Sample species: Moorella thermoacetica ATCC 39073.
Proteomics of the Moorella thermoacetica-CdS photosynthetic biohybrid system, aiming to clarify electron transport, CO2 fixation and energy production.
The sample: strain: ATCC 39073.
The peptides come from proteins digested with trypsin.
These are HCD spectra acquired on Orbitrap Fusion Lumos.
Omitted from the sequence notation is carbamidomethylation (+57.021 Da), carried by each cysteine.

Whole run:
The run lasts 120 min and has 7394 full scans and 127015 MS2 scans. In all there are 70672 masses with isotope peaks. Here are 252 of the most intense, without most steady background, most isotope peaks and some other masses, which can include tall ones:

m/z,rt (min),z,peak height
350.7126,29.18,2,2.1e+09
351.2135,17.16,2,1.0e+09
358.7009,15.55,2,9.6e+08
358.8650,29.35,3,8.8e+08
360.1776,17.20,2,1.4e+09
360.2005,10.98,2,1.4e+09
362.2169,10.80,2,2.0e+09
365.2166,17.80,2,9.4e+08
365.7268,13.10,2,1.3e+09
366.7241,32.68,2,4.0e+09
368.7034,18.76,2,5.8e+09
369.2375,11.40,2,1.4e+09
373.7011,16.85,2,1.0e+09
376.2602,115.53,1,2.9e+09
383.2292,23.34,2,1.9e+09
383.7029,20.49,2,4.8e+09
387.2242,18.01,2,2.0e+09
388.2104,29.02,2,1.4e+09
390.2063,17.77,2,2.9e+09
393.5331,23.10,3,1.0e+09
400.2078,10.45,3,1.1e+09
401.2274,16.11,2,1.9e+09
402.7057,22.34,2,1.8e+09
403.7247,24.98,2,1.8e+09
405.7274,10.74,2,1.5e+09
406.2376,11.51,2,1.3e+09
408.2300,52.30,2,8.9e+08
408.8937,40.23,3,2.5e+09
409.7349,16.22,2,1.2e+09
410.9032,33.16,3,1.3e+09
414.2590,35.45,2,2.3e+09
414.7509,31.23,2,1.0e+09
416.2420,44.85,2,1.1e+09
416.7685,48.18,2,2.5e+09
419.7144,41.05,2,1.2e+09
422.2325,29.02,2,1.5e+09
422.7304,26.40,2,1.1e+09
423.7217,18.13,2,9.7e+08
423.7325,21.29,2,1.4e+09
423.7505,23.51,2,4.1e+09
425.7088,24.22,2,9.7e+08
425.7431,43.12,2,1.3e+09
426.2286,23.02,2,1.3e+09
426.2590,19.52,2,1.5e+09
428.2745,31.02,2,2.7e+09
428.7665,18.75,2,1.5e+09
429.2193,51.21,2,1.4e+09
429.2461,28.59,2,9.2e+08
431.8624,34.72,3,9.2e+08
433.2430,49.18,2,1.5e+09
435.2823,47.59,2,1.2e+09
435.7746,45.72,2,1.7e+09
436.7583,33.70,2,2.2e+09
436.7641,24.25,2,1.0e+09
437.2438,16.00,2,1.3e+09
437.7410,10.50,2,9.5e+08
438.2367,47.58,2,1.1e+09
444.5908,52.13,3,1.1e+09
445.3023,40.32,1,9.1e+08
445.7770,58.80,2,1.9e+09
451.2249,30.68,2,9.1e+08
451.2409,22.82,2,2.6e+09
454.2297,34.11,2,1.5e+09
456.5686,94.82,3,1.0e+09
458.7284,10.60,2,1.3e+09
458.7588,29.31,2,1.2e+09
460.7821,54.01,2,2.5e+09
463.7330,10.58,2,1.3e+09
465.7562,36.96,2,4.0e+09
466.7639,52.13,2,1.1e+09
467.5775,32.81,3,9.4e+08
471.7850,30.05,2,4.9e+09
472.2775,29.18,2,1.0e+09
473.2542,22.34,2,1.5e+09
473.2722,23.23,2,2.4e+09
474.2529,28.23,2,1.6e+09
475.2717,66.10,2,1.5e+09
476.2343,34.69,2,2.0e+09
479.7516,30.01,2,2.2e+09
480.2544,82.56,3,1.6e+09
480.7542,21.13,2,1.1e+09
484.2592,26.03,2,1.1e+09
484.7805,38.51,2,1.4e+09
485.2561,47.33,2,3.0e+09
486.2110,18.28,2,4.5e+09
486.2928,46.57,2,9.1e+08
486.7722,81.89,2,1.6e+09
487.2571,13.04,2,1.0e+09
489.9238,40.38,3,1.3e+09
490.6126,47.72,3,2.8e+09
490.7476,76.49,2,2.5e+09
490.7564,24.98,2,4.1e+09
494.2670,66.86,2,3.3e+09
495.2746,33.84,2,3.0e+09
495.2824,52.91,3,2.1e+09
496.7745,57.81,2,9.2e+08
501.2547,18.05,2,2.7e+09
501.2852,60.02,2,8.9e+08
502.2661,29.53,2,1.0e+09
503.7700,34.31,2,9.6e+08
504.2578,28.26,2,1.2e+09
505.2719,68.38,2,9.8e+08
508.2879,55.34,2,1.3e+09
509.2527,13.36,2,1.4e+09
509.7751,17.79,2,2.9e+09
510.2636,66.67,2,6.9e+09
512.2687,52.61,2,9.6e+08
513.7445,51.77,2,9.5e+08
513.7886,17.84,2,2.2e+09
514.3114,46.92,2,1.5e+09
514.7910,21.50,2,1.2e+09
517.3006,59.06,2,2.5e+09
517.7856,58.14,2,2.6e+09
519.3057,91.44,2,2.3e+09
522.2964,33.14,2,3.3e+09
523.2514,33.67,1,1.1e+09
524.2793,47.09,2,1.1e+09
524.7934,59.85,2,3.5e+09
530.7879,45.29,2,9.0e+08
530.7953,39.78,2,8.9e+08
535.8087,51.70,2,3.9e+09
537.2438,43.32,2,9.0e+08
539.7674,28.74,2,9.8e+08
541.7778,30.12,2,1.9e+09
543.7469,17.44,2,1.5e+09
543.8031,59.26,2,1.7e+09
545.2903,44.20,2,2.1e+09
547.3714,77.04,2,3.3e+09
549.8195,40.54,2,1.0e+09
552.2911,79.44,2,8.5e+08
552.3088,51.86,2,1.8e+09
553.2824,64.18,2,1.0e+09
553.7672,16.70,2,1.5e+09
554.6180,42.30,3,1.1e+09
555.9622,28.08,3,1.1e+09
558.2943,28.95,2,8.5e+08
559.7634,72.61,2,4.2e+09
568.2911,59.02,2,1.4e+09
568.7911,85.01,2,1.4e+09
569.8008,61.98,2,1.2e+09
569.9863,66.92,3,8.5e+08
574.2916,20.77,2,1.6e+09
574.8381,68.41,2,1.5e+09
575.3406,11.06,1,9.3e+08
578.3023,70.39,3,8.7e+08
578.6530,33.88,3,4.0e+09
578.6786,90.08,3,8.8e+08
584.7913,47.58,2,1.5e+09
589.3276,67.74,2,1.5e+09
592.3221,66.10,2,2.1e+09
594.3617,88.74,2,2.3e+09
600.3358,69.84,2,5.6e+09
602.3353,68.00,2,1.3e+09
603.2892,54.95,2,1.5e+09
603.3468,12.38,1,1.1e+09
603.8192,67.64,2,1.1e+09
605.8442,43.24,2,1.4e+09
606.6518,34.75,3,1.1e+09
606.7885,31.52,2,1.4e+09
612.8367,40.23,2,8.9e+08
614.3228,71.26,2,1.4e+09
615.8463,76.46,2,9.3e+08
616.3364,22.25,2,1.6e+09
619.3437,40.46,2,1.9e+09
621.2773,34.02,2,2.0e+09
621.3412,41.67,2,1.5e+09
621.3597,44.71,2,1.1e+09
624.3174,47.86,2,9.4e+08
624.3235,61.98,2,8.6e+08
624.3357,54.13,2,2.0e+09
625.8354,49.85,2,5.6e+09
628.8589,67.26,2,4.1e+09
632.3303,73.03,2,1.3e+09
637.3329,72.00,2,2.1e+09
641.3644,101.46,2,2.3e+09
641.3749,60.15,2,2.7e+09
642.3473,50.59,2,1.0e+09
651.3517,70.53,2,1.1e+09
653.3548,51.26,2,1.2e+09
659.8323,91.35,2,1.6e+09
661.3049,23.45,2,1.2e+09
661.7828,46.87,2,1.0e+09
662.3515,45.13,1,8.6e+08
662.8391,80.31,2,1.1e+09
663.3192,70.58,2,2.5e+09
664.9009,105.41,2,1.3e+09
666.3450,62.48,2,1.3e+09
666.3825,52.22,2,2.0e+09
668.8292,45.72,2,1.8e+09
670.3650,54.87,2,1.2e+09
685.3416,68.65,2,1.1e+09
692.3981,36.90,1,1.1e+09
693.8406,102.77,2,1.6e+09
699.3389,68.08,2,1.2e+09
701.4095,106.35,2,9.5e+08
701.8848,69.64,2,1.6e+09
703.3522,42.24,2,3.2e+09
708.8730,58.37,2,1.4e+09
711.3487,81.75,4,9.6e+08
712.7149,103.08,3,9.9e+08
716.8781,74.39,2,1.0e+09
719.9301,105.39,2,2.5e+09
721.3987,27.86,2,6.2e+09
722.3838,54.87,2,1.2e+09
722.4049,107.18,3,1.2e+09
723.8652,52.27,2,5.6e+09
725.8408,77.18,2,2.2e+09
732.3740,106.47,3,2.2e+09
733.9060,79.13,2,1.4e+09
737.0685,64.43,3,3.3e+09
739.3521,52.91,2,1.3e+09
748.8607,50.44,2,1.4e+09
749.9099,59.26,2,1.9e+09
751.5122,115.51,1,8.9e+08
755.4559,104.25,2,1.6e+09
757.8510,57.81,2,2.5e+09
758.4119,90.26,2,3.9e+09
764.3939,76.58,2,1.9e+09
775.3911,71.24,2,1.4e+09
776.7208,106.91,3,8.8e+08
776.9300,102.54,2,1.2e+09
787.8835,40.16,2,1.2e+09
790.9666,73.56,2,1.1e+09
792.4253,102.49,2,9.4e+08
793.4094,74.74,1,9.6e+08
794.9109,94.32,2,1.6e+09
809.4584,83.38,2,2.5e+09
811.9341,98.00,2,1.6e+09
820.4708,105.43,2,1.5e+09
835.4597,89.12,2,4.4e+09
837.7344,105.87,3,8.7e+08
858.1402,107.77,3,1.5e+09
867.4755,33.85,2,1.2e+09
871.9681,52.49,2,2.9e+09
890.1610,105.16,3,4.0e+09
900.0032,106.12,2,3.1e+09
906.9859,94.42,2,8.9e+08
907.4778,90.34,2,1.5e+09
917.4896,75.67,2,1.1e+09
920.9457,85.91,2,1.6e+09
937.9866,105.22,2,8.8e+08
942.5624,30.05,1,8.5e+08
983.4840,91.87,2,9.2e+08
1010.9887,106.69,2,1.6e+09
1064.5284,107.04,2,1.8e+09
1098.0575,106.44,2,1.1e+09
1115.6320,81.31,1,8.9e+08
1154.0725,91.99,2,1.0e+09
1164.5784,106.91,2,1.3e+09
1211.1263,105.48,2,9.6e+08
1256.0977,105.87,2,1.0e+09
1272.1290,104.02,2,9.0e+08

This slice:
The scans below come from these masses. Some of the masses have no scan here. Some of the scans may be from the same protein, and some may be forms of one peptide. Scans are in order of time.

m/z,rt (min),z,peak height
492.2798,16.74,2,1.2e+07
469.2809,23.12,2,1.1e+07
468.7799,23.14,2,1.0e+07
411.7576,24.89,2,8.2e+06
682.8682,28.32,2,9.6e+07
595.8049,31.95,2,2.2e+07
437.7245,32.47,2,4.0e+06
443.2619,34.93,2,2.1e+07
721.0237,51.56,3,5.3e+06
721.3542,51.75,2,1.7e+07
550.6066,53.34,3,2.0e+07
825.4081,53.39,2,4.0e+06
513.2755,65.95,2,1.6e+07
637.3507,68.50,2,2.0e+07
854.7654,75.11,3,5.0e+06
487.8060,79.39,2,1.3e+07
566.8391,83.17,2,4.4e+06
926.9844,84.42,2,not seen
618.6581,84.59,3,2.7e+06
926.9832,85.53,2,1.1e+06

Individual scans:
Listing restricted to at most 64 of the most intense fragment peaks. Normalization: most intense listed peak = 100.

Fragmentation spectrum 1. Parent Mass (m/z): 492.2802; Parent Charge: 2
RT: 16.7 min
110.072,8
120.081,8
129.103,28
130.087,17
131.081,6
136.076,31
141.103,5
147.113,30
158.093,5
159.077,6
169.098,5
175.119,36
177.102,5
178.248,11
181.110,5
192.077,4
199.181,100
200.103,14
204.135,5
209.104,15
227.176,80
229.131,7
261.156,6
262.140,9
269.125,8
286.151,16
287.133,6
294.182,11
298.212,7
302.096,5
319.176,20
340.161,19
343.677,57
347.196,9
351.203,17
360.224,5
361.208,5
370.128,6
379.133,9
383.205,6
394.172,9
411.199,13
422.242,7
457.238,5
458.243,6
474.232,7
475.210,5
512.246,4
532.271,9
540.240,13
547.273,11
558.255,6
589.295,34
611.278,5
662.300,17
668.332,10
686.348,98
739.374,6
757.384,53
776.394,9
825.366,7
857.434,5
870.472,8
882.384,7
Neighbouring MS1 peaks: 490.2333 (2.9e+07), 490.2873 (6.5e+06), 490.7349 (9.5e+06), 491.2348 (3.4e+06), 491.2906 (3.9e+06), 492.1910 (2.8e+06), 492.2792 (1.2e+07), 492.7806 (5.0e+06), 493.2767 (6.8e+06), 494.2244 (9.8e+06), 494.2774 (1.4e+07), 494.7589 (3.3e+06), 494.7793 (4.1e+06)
Peak annotations: y1 +K 147.113, y3 +AE 347.196, y5 +GQ 532.271, y6 +G 589.295, y7 +P 686.348, y7 2+ 343.677, y8 +A 757.384, y9 +L 870.472, b2 +IL 227.176, b3 +A 298.212, y1-H2O 129.103, y1-NH3 130.087, y4-H2O 457.238, y7-H2O 668.332, y8-H2O 739.374, a2 199.181, int(AP-CO) 141.103, int(AP) 169.098, int(QA) 200.103, int(PGGQ) 340.161, int(PGGQA) 411.199, int(PGGQAE) 540.240
First choice: ILAPGGQAEK, 0.99
Source protein: N-acetylmuramoyl-L-alanine amidase (Moth_1272, Q2RJ03)

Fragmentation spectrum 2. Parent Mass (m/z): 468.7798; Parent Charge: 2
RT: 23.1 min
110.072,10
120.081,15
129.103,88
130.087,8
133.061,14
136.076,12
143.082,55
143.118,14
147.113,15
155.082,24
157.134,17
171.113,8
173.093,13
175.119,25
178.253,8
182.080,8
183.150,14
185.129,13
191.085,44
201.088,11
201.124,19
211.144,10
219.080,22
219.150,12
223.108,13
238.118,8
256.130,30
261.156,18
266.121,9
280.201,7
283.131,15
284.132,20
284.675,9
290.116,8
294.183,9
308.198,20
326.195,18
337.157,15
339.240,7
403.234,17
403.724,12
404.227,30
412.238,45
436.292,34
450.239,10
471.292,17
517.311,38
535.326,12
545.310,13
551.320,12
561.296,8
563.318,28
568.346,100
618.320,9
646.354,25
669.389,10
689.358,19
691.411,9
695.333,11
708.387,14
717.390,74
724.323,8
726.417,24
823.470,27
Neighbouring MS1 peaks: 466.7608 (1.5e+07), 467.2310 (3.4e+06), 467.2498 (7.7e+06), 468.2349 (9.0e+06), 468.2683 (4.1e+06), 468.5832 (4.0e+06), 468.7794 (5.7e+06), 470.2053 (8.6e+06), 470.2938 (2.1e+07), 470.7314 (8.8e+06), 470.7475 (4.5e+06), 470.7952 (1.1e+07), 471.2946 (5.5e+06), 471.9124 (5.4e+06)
Peak annotations: y1 +N 133.061, y2 +K 261.156, y4 +PI 471.292, y5 +P 568.346, y5 2+ 284.675, y6 +T 669.389, y7 +G 726.417, y8 +P 823.470, y8 2+ 412.238, b2 +IP 211.144, b6 563.318, y5-NH3 551.320, y6-H2O 2+ 326.195, y8-H2O 2+ 403.234, y8-NH3 2+ 403.724, b6-H2O 545.310, a2 183.150, a6 535.326, int(PGT-H2O) 238.118, int(PGT) 256.130, int(PPI) 308.198, int(PIK) 339.240, int(PPIK) 436.292, int(PGTPP) 450.239
First choice: IPGTPPIKN, 0.99
Source protein: N-acetylmuramoyl-L-alanine amidase (Moth_1272, Q2RJ03)

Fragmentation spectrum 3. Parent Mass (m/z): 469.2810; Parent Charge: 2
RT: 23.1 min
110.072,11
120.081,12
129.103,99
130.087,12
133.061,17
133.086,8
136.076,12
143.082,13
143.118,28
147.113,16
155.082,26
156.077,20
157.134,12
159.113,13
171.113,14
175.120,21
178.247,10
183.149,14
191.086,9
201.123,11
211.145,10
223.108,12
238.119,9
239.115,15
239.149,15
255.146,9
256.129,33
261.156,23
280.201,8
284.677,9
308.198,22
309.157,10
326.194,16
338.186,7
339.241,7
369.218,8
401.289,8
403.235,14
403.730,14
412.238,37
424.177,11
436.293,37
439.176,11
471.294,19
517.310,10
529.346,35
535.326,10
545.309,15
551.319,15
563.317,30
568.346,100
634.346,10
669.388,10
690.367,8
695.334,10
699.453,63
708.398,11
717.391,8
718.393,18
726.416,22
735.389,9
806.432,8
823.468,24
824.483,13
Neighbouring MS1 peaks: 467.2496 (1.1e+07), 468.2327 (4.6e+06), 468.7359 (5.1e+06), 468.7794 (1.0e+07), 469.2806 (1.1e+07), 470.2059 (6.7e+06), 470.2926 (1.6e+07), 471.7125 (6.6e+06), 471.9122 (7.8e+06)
Peak annotations: y1 +N 133.061, y2 +K 261.156, y4 +PI 471.294, y5 +P 568.346, y5 2+ 284.677, y6 +T 669.388, y7 +G 726.416, y8 +P 823.468, y8 2+ 412.238, b2 +IP 211.145, b4 +GT 369.218, b6 +PP 563.317, y5-NH3 551.319, y6-H2O 2+ 326.194, y7-H2O 708.398, y8-H2O 2+ 403.235, b6-H2O 545.309, a2 183.149, a6 535.326, int(PGT-H2O) 238.119, int(PGT) 256.129, int(PPI) 308.198, int(PIK) 339.241, int(PPIK) 436.293
First choice: IPGTPPIKN picked at isotope +1, 0.99
Source protein: N-acetylmuramoyl-L-alanine amidase (Moth_1272, Q2RJ03)

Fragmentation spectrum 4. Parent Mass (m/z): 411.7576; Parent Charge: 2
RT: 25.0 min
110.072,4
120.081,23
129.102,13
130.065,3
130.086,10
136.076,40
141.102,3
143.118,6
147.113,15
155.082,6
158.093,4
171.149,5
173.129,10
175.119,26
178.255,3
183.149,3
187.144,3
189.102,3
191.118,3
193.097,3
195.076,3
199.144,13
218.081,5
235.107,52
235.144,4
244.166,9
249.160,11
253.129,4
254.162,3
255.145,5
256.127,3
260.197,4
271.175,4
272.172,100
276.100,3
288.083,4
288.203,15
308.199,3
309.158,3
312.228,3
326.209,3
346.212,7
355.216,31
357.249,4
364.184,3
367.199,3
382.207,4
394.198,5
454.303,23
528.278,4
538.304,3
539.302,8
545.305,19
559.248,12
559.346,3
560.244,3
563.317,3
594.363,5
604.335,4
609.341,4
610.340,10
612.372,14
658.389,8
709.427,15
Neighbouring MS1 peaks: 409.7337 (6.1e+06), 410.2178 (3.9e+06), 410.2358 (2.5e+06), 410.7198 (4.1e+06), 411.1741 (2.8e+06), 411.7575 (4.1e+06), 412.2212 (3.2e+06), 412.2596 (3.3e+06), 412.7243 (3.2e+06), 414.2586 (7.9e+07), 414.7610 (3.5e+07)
Against scan 2, this peptide measures about 114.04 Da lighter. Recurring here: that scan's b6. Moved by the same mass: scan 2's y2 to 147.113 (y1 here), y4 to 357.249 (y3 here), y5 to 454.303 (y4 here), y7 to 612.372 (y6 here), y8 to 709.427 (y7 here).
Peak annotations: y1 +K 147.113, y2 +I 260.197, y3 +P 357.249, y4 +P 454.303, y6 +GT 612.372, y7 +P 709.427, y7 2+ 355.216, b6 563.317, y1-H2O 129.102, y1-NH3 130.086, y6-H2O 594.363, y7-H2O 2+ 346.212, b6-H2O 545.305, b7-H2O 658.389, a2 183.149, int(PGT) 256.127, int(PPI) 308.199
First choice: IPGTPPIK, 0.99
Source protein: N-acetylmuramoyl-L-alanine amidase (Moth_1272, Q2RJ03)

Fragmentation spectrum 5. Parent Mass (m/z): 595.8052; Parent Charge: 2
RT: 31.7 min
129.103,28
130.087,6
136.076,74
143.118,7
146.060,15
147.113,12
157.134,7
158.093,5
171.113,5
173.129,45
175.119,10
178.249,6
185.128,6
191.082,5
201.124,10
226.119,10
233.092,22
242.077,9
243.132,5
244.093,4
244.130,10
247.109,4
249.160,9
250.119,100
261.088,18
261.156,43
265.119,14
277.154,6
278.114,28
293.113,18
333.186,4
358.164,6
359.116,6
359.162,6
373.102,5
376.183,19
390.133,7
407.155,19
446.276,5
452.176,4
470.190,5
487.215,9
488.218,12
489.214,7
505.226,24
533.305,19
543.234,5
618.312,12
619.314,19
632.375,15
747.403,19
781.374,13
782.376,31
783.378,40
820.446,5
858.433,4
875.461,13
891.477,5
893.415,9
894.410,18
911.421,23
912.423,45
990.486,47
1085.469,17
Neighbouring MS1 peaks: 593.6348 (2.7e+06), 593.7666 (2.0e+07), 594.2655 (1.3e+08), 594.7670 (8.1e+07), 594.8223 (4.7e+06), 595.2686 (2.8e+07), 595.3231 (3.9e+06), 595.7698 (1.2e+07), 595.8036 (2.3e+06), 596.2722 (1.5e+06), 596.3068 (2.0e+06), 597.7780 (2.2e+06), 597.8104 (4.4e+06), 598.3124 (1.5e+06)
Peak annotations: y1 +R 175.119, y3 +AS 333.186, y4 +L 446.276, y5 +S 533.305, y6 +V 632.375, y7 +D 747.403, y8 +Q 875.461, y9 +D 990.486, b2 +TV 201.124, y1-NH3 158.093, a2 173.129
First choice: TVDQDVSLASR, 0.99
Source protein: N-acetylmuramoyl-L-alanine amidase (Moth_1272, Q2RJ03)
Probable second peptide in the scan: NYEYIEDNK [z=2] - y1 147.113, y2 261.156, b2 278.114, y3 376.183, b3 407.155, y4 505.226, y5 618.312, y6 781.374

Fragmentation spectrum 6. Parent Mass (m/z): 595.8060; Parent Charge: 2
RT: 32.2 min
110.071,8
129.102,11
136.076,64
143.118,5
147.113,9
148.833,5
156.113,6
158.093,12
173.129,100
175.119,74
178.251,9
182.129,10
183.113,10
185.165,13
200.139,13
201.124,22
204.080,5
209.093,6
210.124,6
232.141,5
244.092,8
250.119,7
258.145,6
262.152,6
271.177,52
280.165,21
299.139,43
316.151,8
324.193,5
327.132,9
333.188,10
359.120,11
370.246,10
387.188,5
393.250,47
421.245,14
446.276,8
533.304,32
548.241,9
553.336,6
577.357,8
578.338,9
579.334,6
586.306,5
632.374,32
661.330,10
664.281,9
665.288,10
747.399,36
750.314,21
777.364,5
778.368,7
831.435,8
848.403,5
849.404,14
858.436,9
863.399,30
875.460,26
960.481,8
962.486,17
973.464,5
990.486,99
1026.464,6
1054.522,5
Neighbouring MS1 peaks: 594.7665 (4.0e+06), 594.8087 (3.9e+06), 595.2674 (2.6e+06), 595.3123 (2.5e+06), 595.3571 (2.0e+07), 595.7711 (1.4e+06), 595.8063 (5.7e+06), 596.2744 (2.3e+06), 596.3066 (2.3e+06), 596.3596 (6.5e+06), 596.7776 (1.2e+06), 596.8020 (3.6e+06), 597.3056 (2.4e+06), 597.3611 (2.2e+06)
Same precursor as scan 5 and at about the same time. Recurring here: that scan's y1, y3, y4, y5, y6, y7, y8 and y9.
Peak annotations: y1 +R 175.119, y2 +S 262.152, y3 +A 333.188, y4 +L 446.276, y5 +S 533.304, y6 +V 632.374, y7 +D 747.399, y8 +Q 875.460, y9 +D 990.486, b2 +TV 201.124, b3 +D 316.151, y1-NH3 158.093, y9-NH3 973.464, b2-H2O 183.113, a2 173.129, int(DQ) 244.092, int(DQD) 359.120
First choice: TVDQDVSLASR, 0.99
Source protein: N-acetylmuramoyl-L-alanine amidase (Moth_1272, Q2RJ03)
Probable second peptide in the scan: CAEGILGGSDGR [z=2] - y2 232.141, y6 548.241, y7 661.330, y9 831.435, y10 960.481

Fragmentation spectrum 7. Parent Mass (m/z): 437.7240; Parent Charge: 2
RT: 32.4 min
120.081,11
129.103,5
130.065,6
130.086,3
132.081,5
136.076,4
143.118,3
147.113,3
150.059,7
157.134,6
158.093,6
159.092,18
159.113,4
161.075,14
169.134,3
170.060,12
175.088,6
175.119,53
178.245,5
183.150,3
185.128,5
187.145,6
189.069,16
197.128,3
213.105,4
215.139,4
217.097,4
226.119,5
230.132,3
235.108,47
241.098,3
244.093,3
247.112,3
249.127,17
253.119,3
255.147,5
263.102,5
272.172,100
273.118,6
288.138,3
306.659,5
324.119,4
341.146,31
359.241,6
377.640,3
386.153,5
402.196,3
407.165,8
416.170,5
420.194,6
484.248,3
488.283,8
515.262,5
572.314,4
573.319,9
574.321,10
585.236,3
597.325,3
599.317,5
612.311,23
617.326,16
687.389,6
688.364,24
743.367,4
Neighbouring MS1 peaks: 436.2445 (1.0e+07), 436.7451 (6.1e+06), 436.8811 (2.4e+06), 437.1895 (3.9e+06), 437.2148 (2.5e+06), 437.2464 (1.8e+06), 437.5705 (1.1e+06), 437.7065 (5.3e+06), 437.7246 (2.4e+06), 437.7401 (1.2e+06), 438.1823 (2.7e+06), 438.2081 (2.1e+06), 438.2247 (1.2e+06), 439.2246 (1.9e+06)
Peak annotations: y1 +R 175.119, y3 +AI 359.241, y4 +E 488.283, y5 +E 617.326, y6 +A 688.364, y1-NH3 158.093, y5-H2O 599.317, a2 230.132, imm. W 159.092
First choice: WAEEAIR, 0.99
Source protein: N-acetylmuramoyl-L-alanine amidase (Moth_1272, Q2RJ03)

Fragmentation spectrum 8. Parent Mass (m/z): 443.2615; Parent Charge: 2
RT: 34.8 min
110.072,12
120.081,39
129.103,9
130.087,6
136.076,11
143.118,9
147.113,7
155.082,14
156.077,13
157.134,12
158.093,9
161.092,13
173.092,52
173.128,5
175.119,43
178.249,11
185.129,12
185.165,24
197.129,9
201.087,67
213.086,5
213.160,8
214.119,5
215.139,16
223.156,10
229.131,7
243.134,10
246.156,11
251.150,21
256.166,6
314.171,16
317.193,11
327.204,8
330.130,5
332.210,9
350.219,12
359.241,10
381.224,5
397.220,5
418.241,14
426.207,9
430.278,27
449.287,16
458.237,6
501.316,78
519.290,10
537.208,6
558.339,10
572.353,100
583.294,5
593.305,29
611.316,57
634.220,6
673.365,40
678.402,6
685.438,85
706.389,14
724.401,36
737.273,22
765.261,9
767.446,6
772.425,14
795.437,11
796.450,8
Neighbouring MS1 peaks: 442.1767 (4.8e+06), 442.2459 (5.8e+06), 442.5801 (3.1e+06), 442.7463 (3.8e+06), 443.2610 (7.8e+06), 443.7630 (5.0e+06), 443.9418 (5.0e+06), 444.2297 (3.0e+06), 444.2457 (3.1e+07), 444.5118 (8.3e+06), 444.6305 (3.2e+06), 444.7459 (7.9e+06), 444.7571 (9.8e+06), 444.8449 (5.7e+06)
Peak annotations: y1 +R 175.119, y2 +A 246.156, y3 +L 359.241, y4 +A 430.278, y5 +A 501.316, y6 +A 572.353, y7 +L 685.438, b2 +AE 201.087, b3 +L 314.171, y1-NH3 158.093, y2-NH3 229.131, a2 173.092, int(LA-CO) 157.134, int(LA) 185.129, int(AAA) 214.119, int(EL-CO) 215.139, int(EL) 243.134, int(LAA) 256.166, int(LAAA) 327.204
First choice: AELAAALAR, 0.99
Source protein: N-acetylmuramoyl-L-alanine amidase (Moth_1272, Q2RJ03)
Probable second peptide in the scan: HLVVLDETTAAR [z=3] - b2 251.150, y3 317.193, b3 350.219, y4 418.241, b4 449.287, y5 519.290

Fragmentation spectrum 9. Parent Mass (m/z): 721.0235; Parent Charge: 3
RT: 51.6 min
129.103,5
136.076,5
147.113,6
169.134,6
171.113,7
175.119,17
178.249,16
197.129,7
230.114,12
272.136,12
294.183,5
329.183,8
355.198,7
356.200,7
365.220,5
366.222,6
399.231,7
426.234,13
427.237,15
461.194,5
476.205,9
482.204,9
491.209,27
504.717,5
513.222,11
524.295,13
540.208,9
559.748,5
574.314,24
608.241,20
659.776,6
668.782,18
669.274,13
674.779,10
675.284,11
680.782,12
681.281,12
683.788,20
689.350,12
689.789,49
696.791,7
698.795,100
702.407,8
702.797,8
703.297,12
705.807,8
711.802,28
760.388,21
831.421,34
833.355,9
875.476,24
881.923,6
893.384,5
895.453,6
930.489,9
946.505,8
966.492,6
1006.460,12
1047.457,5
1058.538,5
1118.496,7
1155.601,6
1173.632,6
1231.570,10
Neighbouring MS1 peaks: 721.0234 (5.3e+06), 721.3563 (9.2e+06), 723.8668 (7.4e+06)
Peak annotations: y1 +K 147.113, y5 574.314, y6 +D 689.350, y7 +A 760.388, y8 +A 831.421, y9 +V 930.489, y11 +GA 1058.538, y12 +P 1155.601, y19 2+ 881.923, b2 +IG 171.113, b11 1006.460, b14 +PGA 1231.570, y1-H2O 129.103
First choice: IGIDPGHGGSDPGAVAADGLQEK, 0.90
Source protein: N-acetylmuramoyl-L-alanine amidase (Moth_1272, Q2RJ03)

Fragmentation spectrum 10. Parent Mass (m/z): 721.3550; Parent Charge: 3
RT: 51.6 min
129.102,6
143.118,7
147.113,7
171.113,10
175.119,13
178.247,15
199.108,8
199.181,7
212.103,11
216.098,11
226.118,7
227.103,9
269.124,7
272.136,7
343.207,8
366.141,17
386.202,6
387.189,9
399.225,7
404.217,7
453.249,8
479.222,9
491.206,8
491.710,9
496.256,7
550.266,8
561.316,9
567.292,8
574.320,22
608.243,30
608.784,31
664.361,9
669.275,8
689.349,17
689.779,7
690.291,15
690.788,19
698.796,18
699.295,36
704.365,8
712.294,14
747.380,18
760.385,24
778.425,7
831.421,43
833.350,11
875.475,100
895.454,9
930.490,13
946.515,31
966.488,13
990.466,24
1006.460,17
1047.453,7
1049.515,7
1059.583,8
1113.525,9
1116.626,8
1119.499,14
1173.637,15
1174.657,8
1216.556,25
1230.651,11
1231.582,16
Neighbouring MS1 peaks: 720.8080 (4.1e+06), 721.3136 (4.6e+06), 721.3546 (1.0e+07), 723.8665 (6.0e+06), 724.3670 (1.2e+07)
Peak annotations: y1 +K 147.113, y3 +QE 404.217, y5 +GL 574.320, y6 +D 689.349, y7 +A 760.385, y8 +A 831.421, y9 +V 930.490, b2 +IG 171.113, b4 +ID 399.225, b8 747.380, b11 +GSD 1006.460, b14 +PGA 1231.582, y1-H2O 129.102, y3-H2O 386.202, y3-NH3 387.189, a2 143.118, int(PGA) 226.118
First choice: IGIDPGHGGSDPGAVAADGLQEK picked at isotope +1, 0.99
Source protein: N-acetylmuramoyl-L-alanine amidase (Moth_1272, Q2RJ03)

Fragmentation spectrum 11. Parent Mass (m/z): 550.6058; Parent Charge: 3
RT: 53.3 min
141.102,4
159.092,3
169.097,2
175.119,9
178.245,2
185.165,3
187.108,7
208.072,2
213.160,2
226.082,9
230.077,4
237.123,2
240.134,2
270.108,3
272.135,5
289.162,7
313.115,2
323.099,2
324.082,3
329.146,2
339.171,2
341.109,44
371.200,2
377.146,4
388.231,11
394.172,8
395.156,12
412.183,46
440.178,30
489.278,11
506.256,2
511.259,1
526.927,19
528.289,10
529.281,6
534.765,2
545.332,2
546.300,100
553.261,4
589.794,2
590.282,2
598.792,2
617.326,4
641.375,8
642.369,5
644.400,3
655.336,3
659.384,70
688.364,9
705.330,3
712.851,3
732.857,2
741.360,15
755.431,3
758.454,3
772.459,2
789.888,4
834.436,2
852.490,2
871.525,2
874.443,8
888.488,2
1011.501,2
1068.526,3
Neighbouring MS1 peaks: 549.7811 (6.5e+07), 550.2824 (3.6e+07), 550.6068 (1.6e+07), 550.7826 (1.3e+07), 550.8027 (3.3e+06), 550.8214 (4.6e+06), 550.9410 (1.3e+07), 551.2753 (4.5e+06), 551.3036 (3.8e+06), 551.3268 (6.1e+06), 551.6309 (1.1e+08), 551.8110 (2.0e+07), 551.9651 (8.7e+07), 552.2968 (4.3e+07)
Relative to scan 7, the neutral mass is about 775.36 Da heavier. The peaks in common include scan 7's y1, y5 and y6.
Peak annotations: y1 +R 175.119, y5 617.326, y6 +A 688.364, y7 +W 874.443, y8 +H 1011.501, y8 2+ 506.256, y9 +G 1068.526, y9 2+ 534.765, y10 2+ +Q 598.792, y11 2+ +I 655.336, y12 2+ +D 712.851, y13 2+ +G 741.360, y14 2+ +P 789.888, y14 3+ 526.927, b2 +AP 169.097, y10-H2O 2+ 589.794, y10-NH3 2+ 590.282, a2 141.102, imm. W 159.092
First choice: APGDIQGHWAEEAIR, 0.90
Source protein: N-acetylmuramoyl-L-alanine amidase (Moth_1272, Q2RJ03)
Probable second peptide in the scan: NDVQVGDILK [z=2] - b2 230.077, b3 329.146, y5 545.332, y6 644.400, y7 772.459, y8 871.525

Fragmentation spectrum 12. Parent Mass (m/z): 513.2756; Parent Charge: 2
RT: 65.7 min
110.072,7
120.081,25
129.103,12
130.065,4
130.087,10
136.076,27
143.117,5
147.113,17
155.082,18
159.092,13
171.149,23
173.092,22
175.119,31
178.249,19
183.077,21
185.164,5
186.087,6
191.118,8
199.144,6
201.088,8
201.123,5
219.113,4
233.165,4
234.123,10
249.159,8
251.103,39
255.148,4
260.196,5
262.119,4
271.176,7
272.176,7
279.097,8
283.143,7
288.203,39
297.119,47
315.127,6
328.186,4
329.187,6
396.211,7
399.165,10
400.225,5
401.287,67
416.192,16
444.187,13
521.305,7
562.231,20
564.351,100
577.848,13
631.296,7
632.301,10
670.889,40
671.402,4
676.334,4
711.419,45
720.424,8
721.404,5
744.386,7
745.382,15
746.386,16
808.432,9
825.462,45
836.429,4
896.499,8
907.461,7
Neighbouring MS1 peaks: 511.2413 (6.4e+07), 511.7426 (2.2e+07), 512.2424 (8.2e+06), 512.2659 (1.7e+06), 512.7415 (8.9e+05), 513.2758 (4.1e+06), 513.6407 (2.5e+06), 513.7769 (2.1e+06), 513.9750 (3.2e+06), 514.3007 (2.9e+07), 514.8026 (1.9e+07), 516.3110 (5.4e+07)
Peak annotations: y1 +R 175.119, y2 +L 288.203, y3 +I 401.287, y4 +Y 564.351, y5 +F 711.419, y6 +N 825.462, y7 +A 896.499, b2 +EA 201.088, b3 +N 315.127, y2-NH3 271.176, y6-NH3 808.432, b2-H2O 183.077, b3-H2O 297.119, b4-H2O 444.187, a2 173.092, int(AN) 186.087, int(NF-CO) 234.123, int(NF) 262.119, imm. F 120.081, imm. Y 136.076
First choice: EANFYILR, 0.99
Source protein: N-acetylmuramoyl-L-alanine amidase (Moth_1272, Q2RJ03)

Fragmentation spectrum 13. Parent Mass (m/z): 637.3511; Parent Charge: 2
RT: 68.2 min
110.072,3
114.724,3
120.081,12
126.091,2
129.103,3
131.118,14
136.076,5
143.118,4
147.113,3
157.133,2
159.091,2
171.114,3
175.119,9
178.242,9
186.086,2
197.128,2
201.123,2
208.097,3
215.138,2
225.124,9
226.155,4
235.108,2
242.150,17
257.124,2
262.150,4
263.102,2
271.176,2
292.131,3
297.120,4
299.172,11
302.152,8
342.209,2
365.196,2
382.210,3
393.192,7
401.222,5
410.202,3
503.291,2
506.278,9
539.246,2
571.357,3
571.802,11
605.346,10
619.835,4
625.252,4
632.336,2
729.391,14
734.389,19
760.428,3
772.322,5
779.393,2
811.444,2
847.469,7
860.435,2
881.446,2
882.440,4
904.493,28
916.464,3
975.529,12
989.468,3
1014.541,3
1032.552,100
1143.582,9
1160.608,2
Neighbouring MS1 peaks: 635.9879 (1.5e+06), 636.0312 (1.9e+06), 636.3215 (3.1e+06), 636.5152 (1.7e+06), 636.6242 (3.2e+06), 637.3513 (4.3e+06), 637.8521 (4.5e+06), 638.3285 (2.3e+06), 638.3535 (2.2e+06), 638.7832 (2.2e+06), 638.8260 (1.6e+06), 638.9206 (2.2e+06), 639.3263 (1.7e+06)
Peak annotations: y1 +R 175.119, y2 +S 262.150, y3 +M 393.192, y4 +I 506.278, y5 +V 605.346, y6 +E 734.389, y7 +L 847.469, y8 +G 904.493, y9 +A 975.529, y10 +G 1032.552, y11 +Q 1160.608, b2 +LQ 242.150, b3 +G 299.172, y10-H2O 1014.541, y11-NH3 1143.582, y11-H2O 2+ 571.802, b2-NH3 225.124, b5-NH3 410.202, a3 271.176, int(GL-CO) 143.118, int(GL) 171.114, int(QG) 186.086, int(QGA) 257.124
First choice: LQGAGLEVIMSR, 0.99
Source protein: N-acetylmuramoyl-L-alanine amidase (Moth_1272, Q2RJ03)

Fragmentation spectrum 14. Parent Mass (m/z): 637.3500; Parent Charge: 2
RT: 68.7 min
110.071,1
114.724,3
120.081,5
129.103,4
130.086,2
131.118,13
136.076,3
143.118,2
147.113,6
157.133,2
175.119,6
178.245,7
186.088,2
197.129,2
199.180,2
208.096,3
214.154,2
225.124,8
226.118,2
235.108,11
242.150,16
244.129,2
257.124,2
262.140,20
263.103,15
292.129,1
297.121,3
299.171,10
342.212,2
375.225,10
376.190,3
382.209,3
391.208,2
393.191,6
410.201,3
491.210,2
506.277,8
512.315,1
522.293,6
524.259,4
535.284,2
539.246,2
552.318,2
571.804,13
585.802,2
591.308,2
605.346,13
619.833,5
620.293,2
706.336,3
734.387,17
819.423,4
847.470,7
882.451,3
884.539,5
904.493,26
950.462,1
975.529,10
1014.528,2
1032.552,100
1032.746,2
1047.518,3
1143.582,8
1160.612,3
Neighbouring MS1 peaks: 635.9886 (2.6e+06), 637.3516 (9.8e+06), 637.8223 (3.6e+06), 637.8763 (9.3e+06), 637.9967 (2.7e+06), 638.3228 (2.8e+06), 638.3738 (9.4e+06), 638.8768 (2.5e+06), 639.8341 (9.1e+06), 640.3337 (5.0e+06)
The same precursor as scan 13 and at about the same time. The peaks in common include that scan's y4, y5, y6, y7, y8, y9, y10 and y11.
Peak annotations: y1 +R 175.119, y3 +MS 393.191, y4 +I 506.277, y5 +V 605.346, y6 +E 734.387, y7 +L 847.470, y8 +G 904.493, y9 +A 975.529, y10 +G 1032.552, y11 +Q 1160.612, b2 +LQ 242.150, b3 +G 299.171, y11-NH3 1143.582, y11-H2O 2+ 571.804, b2-NH3 225.124, b5-NH3 410.201, a2 214.154, int(QG) 186.088, int(QGA) 257.124
First choice: LQGAGLEVIMSR, 0.99
Source protein: N-acetylmuramoyl-L-alanine amidase (Moth_1272, Q2RJ03)

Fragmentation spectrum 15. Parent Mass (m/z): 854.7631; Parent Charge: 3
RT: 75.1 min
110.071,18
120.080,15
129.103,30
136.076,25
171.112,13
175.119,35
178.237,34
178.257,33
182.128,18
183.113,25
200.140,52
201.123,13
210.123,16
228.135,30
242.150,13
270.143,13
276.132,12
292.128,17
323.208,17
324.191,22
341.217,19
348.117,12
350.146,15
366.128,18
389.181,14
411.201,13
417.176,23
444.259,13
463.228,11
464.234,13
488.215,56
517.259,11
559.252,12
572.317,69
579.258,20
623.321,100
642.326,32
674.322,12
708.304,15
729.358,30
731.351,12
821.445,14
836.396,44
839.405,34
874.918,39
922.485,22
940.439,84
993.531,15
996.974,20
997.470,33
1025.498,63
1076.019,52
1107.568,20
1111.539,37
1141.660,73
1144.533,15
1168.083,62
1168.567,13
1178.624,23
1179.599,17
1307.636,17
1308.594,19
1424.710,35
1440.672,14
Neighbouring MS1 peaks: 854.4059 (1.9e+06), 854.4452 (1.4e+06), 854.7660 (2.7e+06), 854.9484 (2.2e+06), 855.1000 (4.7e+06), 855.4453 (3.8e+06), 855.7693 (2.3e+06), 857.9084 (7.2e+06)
Peak annotations: y1 +R 175.119, y4 +PAT 444.259, y5 +Q 572.317, y11 2+ 623.321, y13 2+ +PD 729.358, y15 2+ +GY 839.405, y16 2+ +A 874.918, y17 2+ +M 940.439, y18 2+ +I 996.974, y19 2+ +G 1025.498, y20 2+ +T 1076.019, y21 2+ +A 1111.539, y22 2+ +L 1168.083, b2 +QV 228.135, b3 +L 341.217, y8-H2O 922.485, y13-NH3 1440.672, b2-H2O 210.123, b3-H2O 323.208, b3-NH3 324.191, a2 200.140, int(GI) 171.112, int(PAT) 270.143, int(AGY) 292.128, int(AGYP) 389.181, int(PDGTFR) 674.322, imm. F 120.080, imm. Y 136.076, y18 2+ isotope 997.470
First choice: QVLATGIMAGYPDGTFRPDQPATR, 0.99
Source protein: N-acetylmuramoyl-L-alanine amidase (Moth_1272, Q2RJ03)

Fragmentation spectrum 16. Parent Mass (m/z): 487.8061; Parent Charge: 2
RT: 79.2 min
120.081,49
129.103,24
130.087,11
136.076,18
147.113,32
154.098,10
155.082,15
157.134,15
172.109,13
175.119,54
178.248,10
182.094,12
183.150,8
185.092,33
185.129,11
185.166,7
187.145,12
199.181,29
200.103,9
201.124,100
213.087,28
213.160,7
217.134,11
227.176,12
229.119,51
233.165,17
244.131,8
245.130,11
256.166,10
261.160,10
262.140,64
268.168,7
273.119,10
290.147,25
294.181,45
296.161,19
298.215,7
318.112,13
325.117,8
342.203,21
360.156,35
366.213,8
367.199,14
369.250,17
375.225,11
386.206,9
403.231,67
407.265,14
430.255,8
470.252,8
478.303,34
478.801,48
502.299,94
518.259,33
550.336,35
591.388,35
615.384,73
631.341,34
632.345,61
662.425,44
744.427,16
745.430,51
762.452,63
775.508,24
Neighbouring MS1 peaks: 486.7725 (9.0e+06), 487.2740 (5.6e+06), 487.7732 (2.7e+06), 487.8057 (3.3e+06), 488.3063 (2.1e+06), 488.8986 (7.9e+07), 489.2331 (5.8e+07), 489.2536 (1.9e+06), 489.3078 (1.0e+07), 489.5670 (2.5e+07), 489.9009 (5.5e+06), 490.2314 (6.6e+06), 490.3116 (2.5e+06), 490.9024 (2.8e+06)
Peak annotations: y1 +K 147.113, y2 +F 294.181, y3 +I 407.265, y4 +A 478.303, y5 +L 591.388, y6 +A 662.425, y7 +L 775.508, b2 +QA 200.103, y1-H2O 129.103, y1-NH3 130.087, b2-H2O 182.094, b3-NH3 296.161, b4-H2O 366.213, b4-NH3 367.199, b6-H2O 550.336, a2 172.109, p-H2O 2+ 478.801, int(ALA) 256.166, int(LAL) 298.215, int(ALAL) 369.250, imm. F 120.081
First choice: QALALAIFK, 0.99
Source protein: N-acetylmuramoyl-L-alanine amidase (Moth_1272, Q2RJ03)
Probable second peptide in the scan: DLLLDIDR [z=2] - y1 175.119, b2 229.119, y2 290.147, b3 342.203, y3 403.231, y4 518.259, y5 631.341, y6 744.427

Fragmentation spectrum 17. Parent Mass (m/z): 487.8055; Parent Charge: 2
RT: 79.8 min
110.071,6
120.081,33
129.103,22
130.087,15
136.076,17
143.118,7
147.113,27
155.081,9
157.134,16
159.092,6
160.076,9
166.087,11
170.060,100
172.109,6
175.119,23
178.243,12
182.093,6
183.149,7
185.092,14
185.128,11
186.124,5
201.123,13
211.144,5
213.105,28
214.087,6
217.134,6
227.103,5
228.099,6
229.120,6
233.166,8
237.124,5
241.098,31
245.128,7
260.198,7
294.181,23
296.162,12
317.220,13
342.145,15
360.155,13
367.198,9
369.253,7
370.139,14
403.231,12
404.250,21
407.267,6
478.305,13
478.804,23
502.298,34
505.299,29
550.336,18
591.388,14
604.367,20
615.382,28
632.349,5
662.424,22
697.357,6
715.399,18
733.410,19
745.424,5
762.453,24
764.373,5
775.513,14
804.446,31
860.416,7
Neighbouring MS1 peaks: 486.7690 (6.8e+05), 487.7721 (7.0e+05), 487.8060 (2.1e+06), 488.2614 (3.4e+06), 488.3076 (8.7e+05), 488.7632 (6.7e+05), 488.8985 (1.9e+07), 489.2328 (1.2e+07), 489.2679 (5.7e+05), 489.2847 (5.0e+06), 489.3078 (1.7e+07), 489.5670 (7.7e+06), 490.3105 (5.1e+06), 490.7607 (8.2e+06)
Same precursor as scan 16. Shared peaks include that scan's y1, y2, y3, y4, y5, y6 and y7.
Peak annotations: y1 +K 147.113, y2 +F 294.181, y3 +I 407.267, y4 +A 478.305, y5 +L 591.388, y6 +A 662.424, y7 +L 775.513, y1-H2O 129.103, y1-NH3 130.087, b2-H2O 182.093, b3-NH3 296.162, b4-NH3 367.198, b6-H2O 550.336, a2 172.109, p-H2O 2+ 478.804, int(ALAL) 369.253, imm. F 120.081
First choice: QALALAIFK, 0.99
Source protein: N-acetylmuramoyl-L-alanine amidase (Moth_1272, Q2RJ03)

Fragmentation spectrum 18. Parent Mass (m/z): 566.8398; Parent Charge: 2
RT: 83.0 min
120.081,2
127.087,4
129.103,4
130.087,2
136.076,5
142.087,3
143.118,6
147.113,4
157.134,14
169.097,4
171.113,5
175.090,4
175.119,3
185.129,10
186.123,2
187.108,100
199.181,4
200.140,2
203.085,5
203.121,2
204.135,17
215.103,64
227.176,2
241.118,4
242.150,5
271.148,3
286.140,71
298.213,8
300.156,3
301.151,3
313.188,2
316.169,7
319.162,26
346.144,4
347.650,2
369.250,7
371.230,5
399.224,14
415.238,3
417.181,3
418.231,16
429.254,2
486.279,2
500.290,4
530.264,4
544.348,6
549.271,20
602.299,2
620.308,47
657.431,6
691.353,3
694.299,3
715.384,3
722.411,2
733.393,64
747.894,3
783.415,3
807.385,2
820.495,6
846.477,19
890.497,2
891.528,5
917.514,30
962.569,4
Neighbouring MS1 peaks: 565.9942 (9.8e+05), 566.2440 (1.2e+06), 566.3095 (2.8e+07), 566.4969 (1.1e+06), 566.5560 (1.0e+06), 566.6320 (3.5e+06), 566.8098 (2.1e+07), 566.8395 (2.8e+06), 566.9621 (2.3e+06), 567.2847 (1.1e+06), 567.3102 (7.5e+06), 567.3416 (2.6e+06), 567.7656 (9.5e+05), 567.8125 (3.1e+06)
Peak annotations: y1 +K 147.113, y5 544.348, y6 +L 657.431, y7 +Y 820.495, y8 +A 891.528, y9 +A 962.569, b2 +GL 171.113, b3 +A 242.150, b4 +A 313.188, y1-H2O 129.103, y1-NH3 130.087, a2 143.118, imm. Y 136.076
First choice: GLAAYLGLQVK, 0.90
Source protein: N-acetylmuramoyl-L-alanine amidase (Moth_1272, Q2RJ03)
Probable second peptide in the scan: DVAIIAMVDGK [z=2] - y2 204.135, b2 215.103, b3 286.140, y3 319.162, b4 399.224, y4 418.231, y5 549.271, y6 620.308, y7 733.393, y8 846.477, y9 917.514

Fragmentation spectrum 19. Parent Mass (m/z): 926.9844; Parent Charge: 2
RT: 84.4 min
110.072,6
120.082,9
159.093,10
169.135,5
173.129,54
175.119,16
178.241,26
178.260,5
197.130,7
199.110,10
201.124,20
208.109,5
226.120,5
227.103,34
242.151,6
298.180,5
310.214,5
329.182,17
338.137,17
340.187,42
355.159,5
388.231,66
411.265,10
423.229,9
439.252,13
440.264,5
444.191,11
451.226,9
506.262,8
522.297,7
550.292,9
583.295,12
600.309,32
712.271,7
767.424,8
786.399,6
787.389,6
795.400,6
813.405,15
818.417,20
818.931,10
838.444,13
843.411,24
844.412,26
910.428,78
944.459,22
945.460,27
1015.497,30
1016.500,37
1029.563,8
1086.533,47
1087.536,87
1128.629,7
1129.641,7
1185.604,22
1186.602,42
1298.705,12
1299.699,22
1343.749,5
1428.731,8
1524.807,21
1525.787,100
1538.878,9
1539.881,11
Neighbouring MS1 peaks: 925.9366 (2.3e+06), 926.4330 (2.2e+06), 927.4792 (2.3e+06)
Peak annotations: y1 +R 175.119, y4 +GGV 388.231, y6 +PD 600.309, y8 +GW 843.411, y9 +T 944.459, y10 +A 1015.497, y11 +A 1086.533, y12 +V 1185.604, b2 +SI 201.124, b3 +Q 329.182, b7 767.424, y16-NH3 2+ 818.417, a2 173.129, int(VAA) 242.151, int(PEL) 340.187, int(QPE) 355.159, imm. W 159.093, y8 isotope 844.412, y10 isotope 1016.500
First choice: SIQPELVAATGWPDGGVR, 0.99
Source protein: N-acetylmuramoyl-L-alanine amidase (Moth_1272, Q2RJ03)

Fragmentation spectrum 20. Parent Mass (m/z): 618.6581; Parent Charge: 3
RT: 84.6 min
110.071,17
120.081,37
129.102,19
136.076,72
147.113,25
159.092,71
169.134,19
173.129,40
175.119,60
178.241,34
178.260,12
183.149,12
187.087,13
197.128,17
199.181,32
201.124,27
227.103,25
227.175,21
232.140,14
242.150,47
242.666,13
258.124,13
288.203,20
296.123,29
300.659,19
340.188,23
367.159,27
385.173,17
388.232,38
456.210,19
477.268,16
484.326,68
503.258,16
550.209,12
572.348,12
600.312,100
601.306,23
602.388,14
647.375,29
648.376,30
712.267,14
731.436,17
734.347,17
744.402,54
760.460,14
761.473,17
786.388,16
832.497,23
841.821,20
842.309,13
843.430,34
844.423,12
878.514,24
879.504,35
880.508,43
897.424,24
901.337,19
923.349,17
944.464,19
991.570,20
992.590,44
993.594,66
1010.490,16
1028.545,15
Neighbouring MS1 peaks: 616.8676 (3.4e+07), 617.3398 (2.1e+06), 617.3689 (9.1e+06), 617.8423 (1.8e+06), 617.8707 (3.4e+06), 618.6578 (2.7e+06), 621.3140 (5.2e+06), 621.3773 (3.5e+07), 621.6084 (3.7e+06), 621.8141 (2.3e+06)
Peak annotations: y1 +R 175.119, y4 +GGV 388.232, y5 +D 503.258, y6 +P 600.312, y6 2+ 300.659, y7 +W 786.388, y9 +TG 944.464, b2 +SI 201.124, a2 173.129, int(VAA) 242.150, int(PEL) 340.188, imm. W 159.092
First choice: SIQPELVAATGWPDGGVR picked at isotope +1, 0.90
Source protein: N-acetylmuramoyl-L-alanine amidase (Moth_1272, Q2RJ03)

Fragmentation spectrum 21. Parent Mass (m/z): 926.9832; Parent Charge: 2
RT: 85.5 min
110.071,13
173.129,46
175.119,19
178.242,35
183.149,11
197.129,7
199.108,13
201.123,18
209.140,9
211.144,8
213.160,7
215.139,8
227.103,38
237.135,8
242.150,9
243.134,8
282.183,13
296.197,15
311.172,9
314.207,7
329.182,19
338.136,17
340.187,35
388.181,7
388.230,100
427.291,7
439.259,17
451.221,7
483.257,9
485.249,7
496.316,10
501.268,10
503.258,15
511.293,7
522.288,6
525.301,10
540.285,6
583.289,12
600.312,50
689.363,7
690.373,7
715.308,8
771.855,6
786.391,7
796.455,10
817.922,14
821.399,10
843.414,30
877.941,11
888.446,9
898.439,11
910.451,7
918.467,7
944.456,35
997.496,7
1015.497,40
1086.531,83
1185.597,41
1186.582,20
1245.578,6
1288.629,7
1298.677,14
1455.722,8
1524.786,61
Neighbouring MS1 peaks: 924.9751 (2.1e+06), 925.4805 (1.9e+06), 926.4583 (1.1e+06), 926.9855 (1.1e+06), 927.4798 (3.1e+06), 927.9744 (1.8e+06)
The same precursor as scan 19. Recurring here: that scan's y1, y4, y6, y8, y9, y10, y11 and y12.
Peak annotations: y1 +R 175.119, y4 +GGV 388.230, y5 +D 503.258, y6 +P 600.312, y7 +W 786.391, y8 +G 843.414, y9 +T 944.456, y10 +A 1015.497, y11 +A 1086.531, y12 +V 1185.597, y13 +L 1298.677, y15 +PE 1524.786, b2 +SI 201.123, b3 +Q 329.182, y5-H2O 485.249, y6-NH3 583.289, y10-H2O 997.496, y16-H2O 2+ 817.922, b3-H2O 311.172, a2 173.129, p-NH3 2+ 918.467, int(PE-CO) 199.108, int(LV) 213.160, int(EL-CO) 215.139, int(PE) 227.103, int(IQ) 242.150, int(EL) 243.134, int(PEL) 340.187, int(PELV) 439.259
First choice: SIQPELVAATGWPDGGVR, 0.99
Source protein: N-acetylmuramoyl-L-alanine amidase (Moth_1272, Q2RJ03)

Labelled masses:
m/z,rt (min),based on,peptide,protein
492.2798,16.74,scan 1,ILAPGGQAEK,N-acetylmuramoyl-L-alanine amidase (Q2RJ03)
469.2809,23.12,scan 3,IPGTPPIKN picked at isotope +1,N-acetylmuramoyl-L-alanine amidase (Q2RJ03)
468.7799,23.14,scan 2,IPGTPPIKN,N-acetylmuramoyl-L-alanine amidase (Q2RJ03)
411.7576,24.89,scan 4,IPGTPPIK,N-acetylmuramoyl-L-alanine amidase (Q2RJ03)
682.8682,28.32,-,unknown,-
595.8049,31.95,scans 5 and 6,TVDQDVSLASR,N-acetylmuramoyl-L-alanine amidase (Q2RJ03)
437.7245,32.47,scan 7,WAEEAIR,N-acetylmuramoyl-L-alanine amidase (Q2RJ03)
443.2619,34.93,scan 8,AELAAALAR,N-acetylmuramoyl-L-alanine amidase (Q2RJ03)
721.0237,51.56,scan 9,IGIDPGHGGSDPGAVAADGLQEK,N-acetylmuramoyl-L-alanine amidase (Q2RJ03)
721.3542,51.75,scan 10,IGIDPGHGGSDPGAVAADGLQEK picked at isotope +1,N-acetylmuramoyl-L-alanine amidase (Q2RJ03)
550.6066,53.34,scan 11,APGDIQGHWAEEAIR,N-acetylmuramoyl-L-alanine amidase (Q2RJ03)
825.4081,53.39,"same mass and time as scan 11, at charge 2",APGDIQGHWAEEAIR,N-acetylmuramoyl-L-alanine amidase (Q2RJ03)
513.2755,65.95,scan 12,EANFYILR,N-acetylmuramoyl-L-alanine amidase (Q2RJ03)
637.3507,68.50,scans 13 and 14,LQGAGLEVIMSR,N-acetylmuramoyl-L-alanine amidase (Q2RJ03)
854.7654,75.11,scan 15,QVLATGIMAGYPDGTFRPDQPATR,N-acetylmuramoyl-L-alanine amidase (Q2RJ03)
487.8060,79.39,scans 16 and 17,QALALAIFK,N-acetylmuramoyl-L-alanine amidase (Q2RJ03)
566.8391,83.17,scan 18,GLAAYLGLQVK,N-acetylmuramoyl-L-alanine amidase (Q2RJ03)
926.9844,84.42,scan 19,SIQPELVAATGWPDGGVR,N-acetylmuramoyl-L-alanine amidase (Q2RJ03)
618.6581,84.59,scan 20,SIQPELVAATGWPDGGVR picked at isotope +1,N-acetylmuramoyl-L-alanine amidase (Q2RJ03)
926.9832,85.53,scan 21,SIQPELVAATGWPDGGVR,N-acetylmuramoyl-L-alanine amidase (Q2RJ03)

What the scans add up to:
- Scans 1, 2, 3, 4, 5, 6, 7, 8, 9, 10, 11, 12, 13, 14, 15, 16, 17, 18, 19, 20 and 21: 14 peptides of N-acetylmuramoyl-L-alanine amidase (Moth_1272, Q2RJ03). These scans cover residues 4-26, 40-62, 94-103, 107-132, 162-229 and 234-242 of its 242 residues.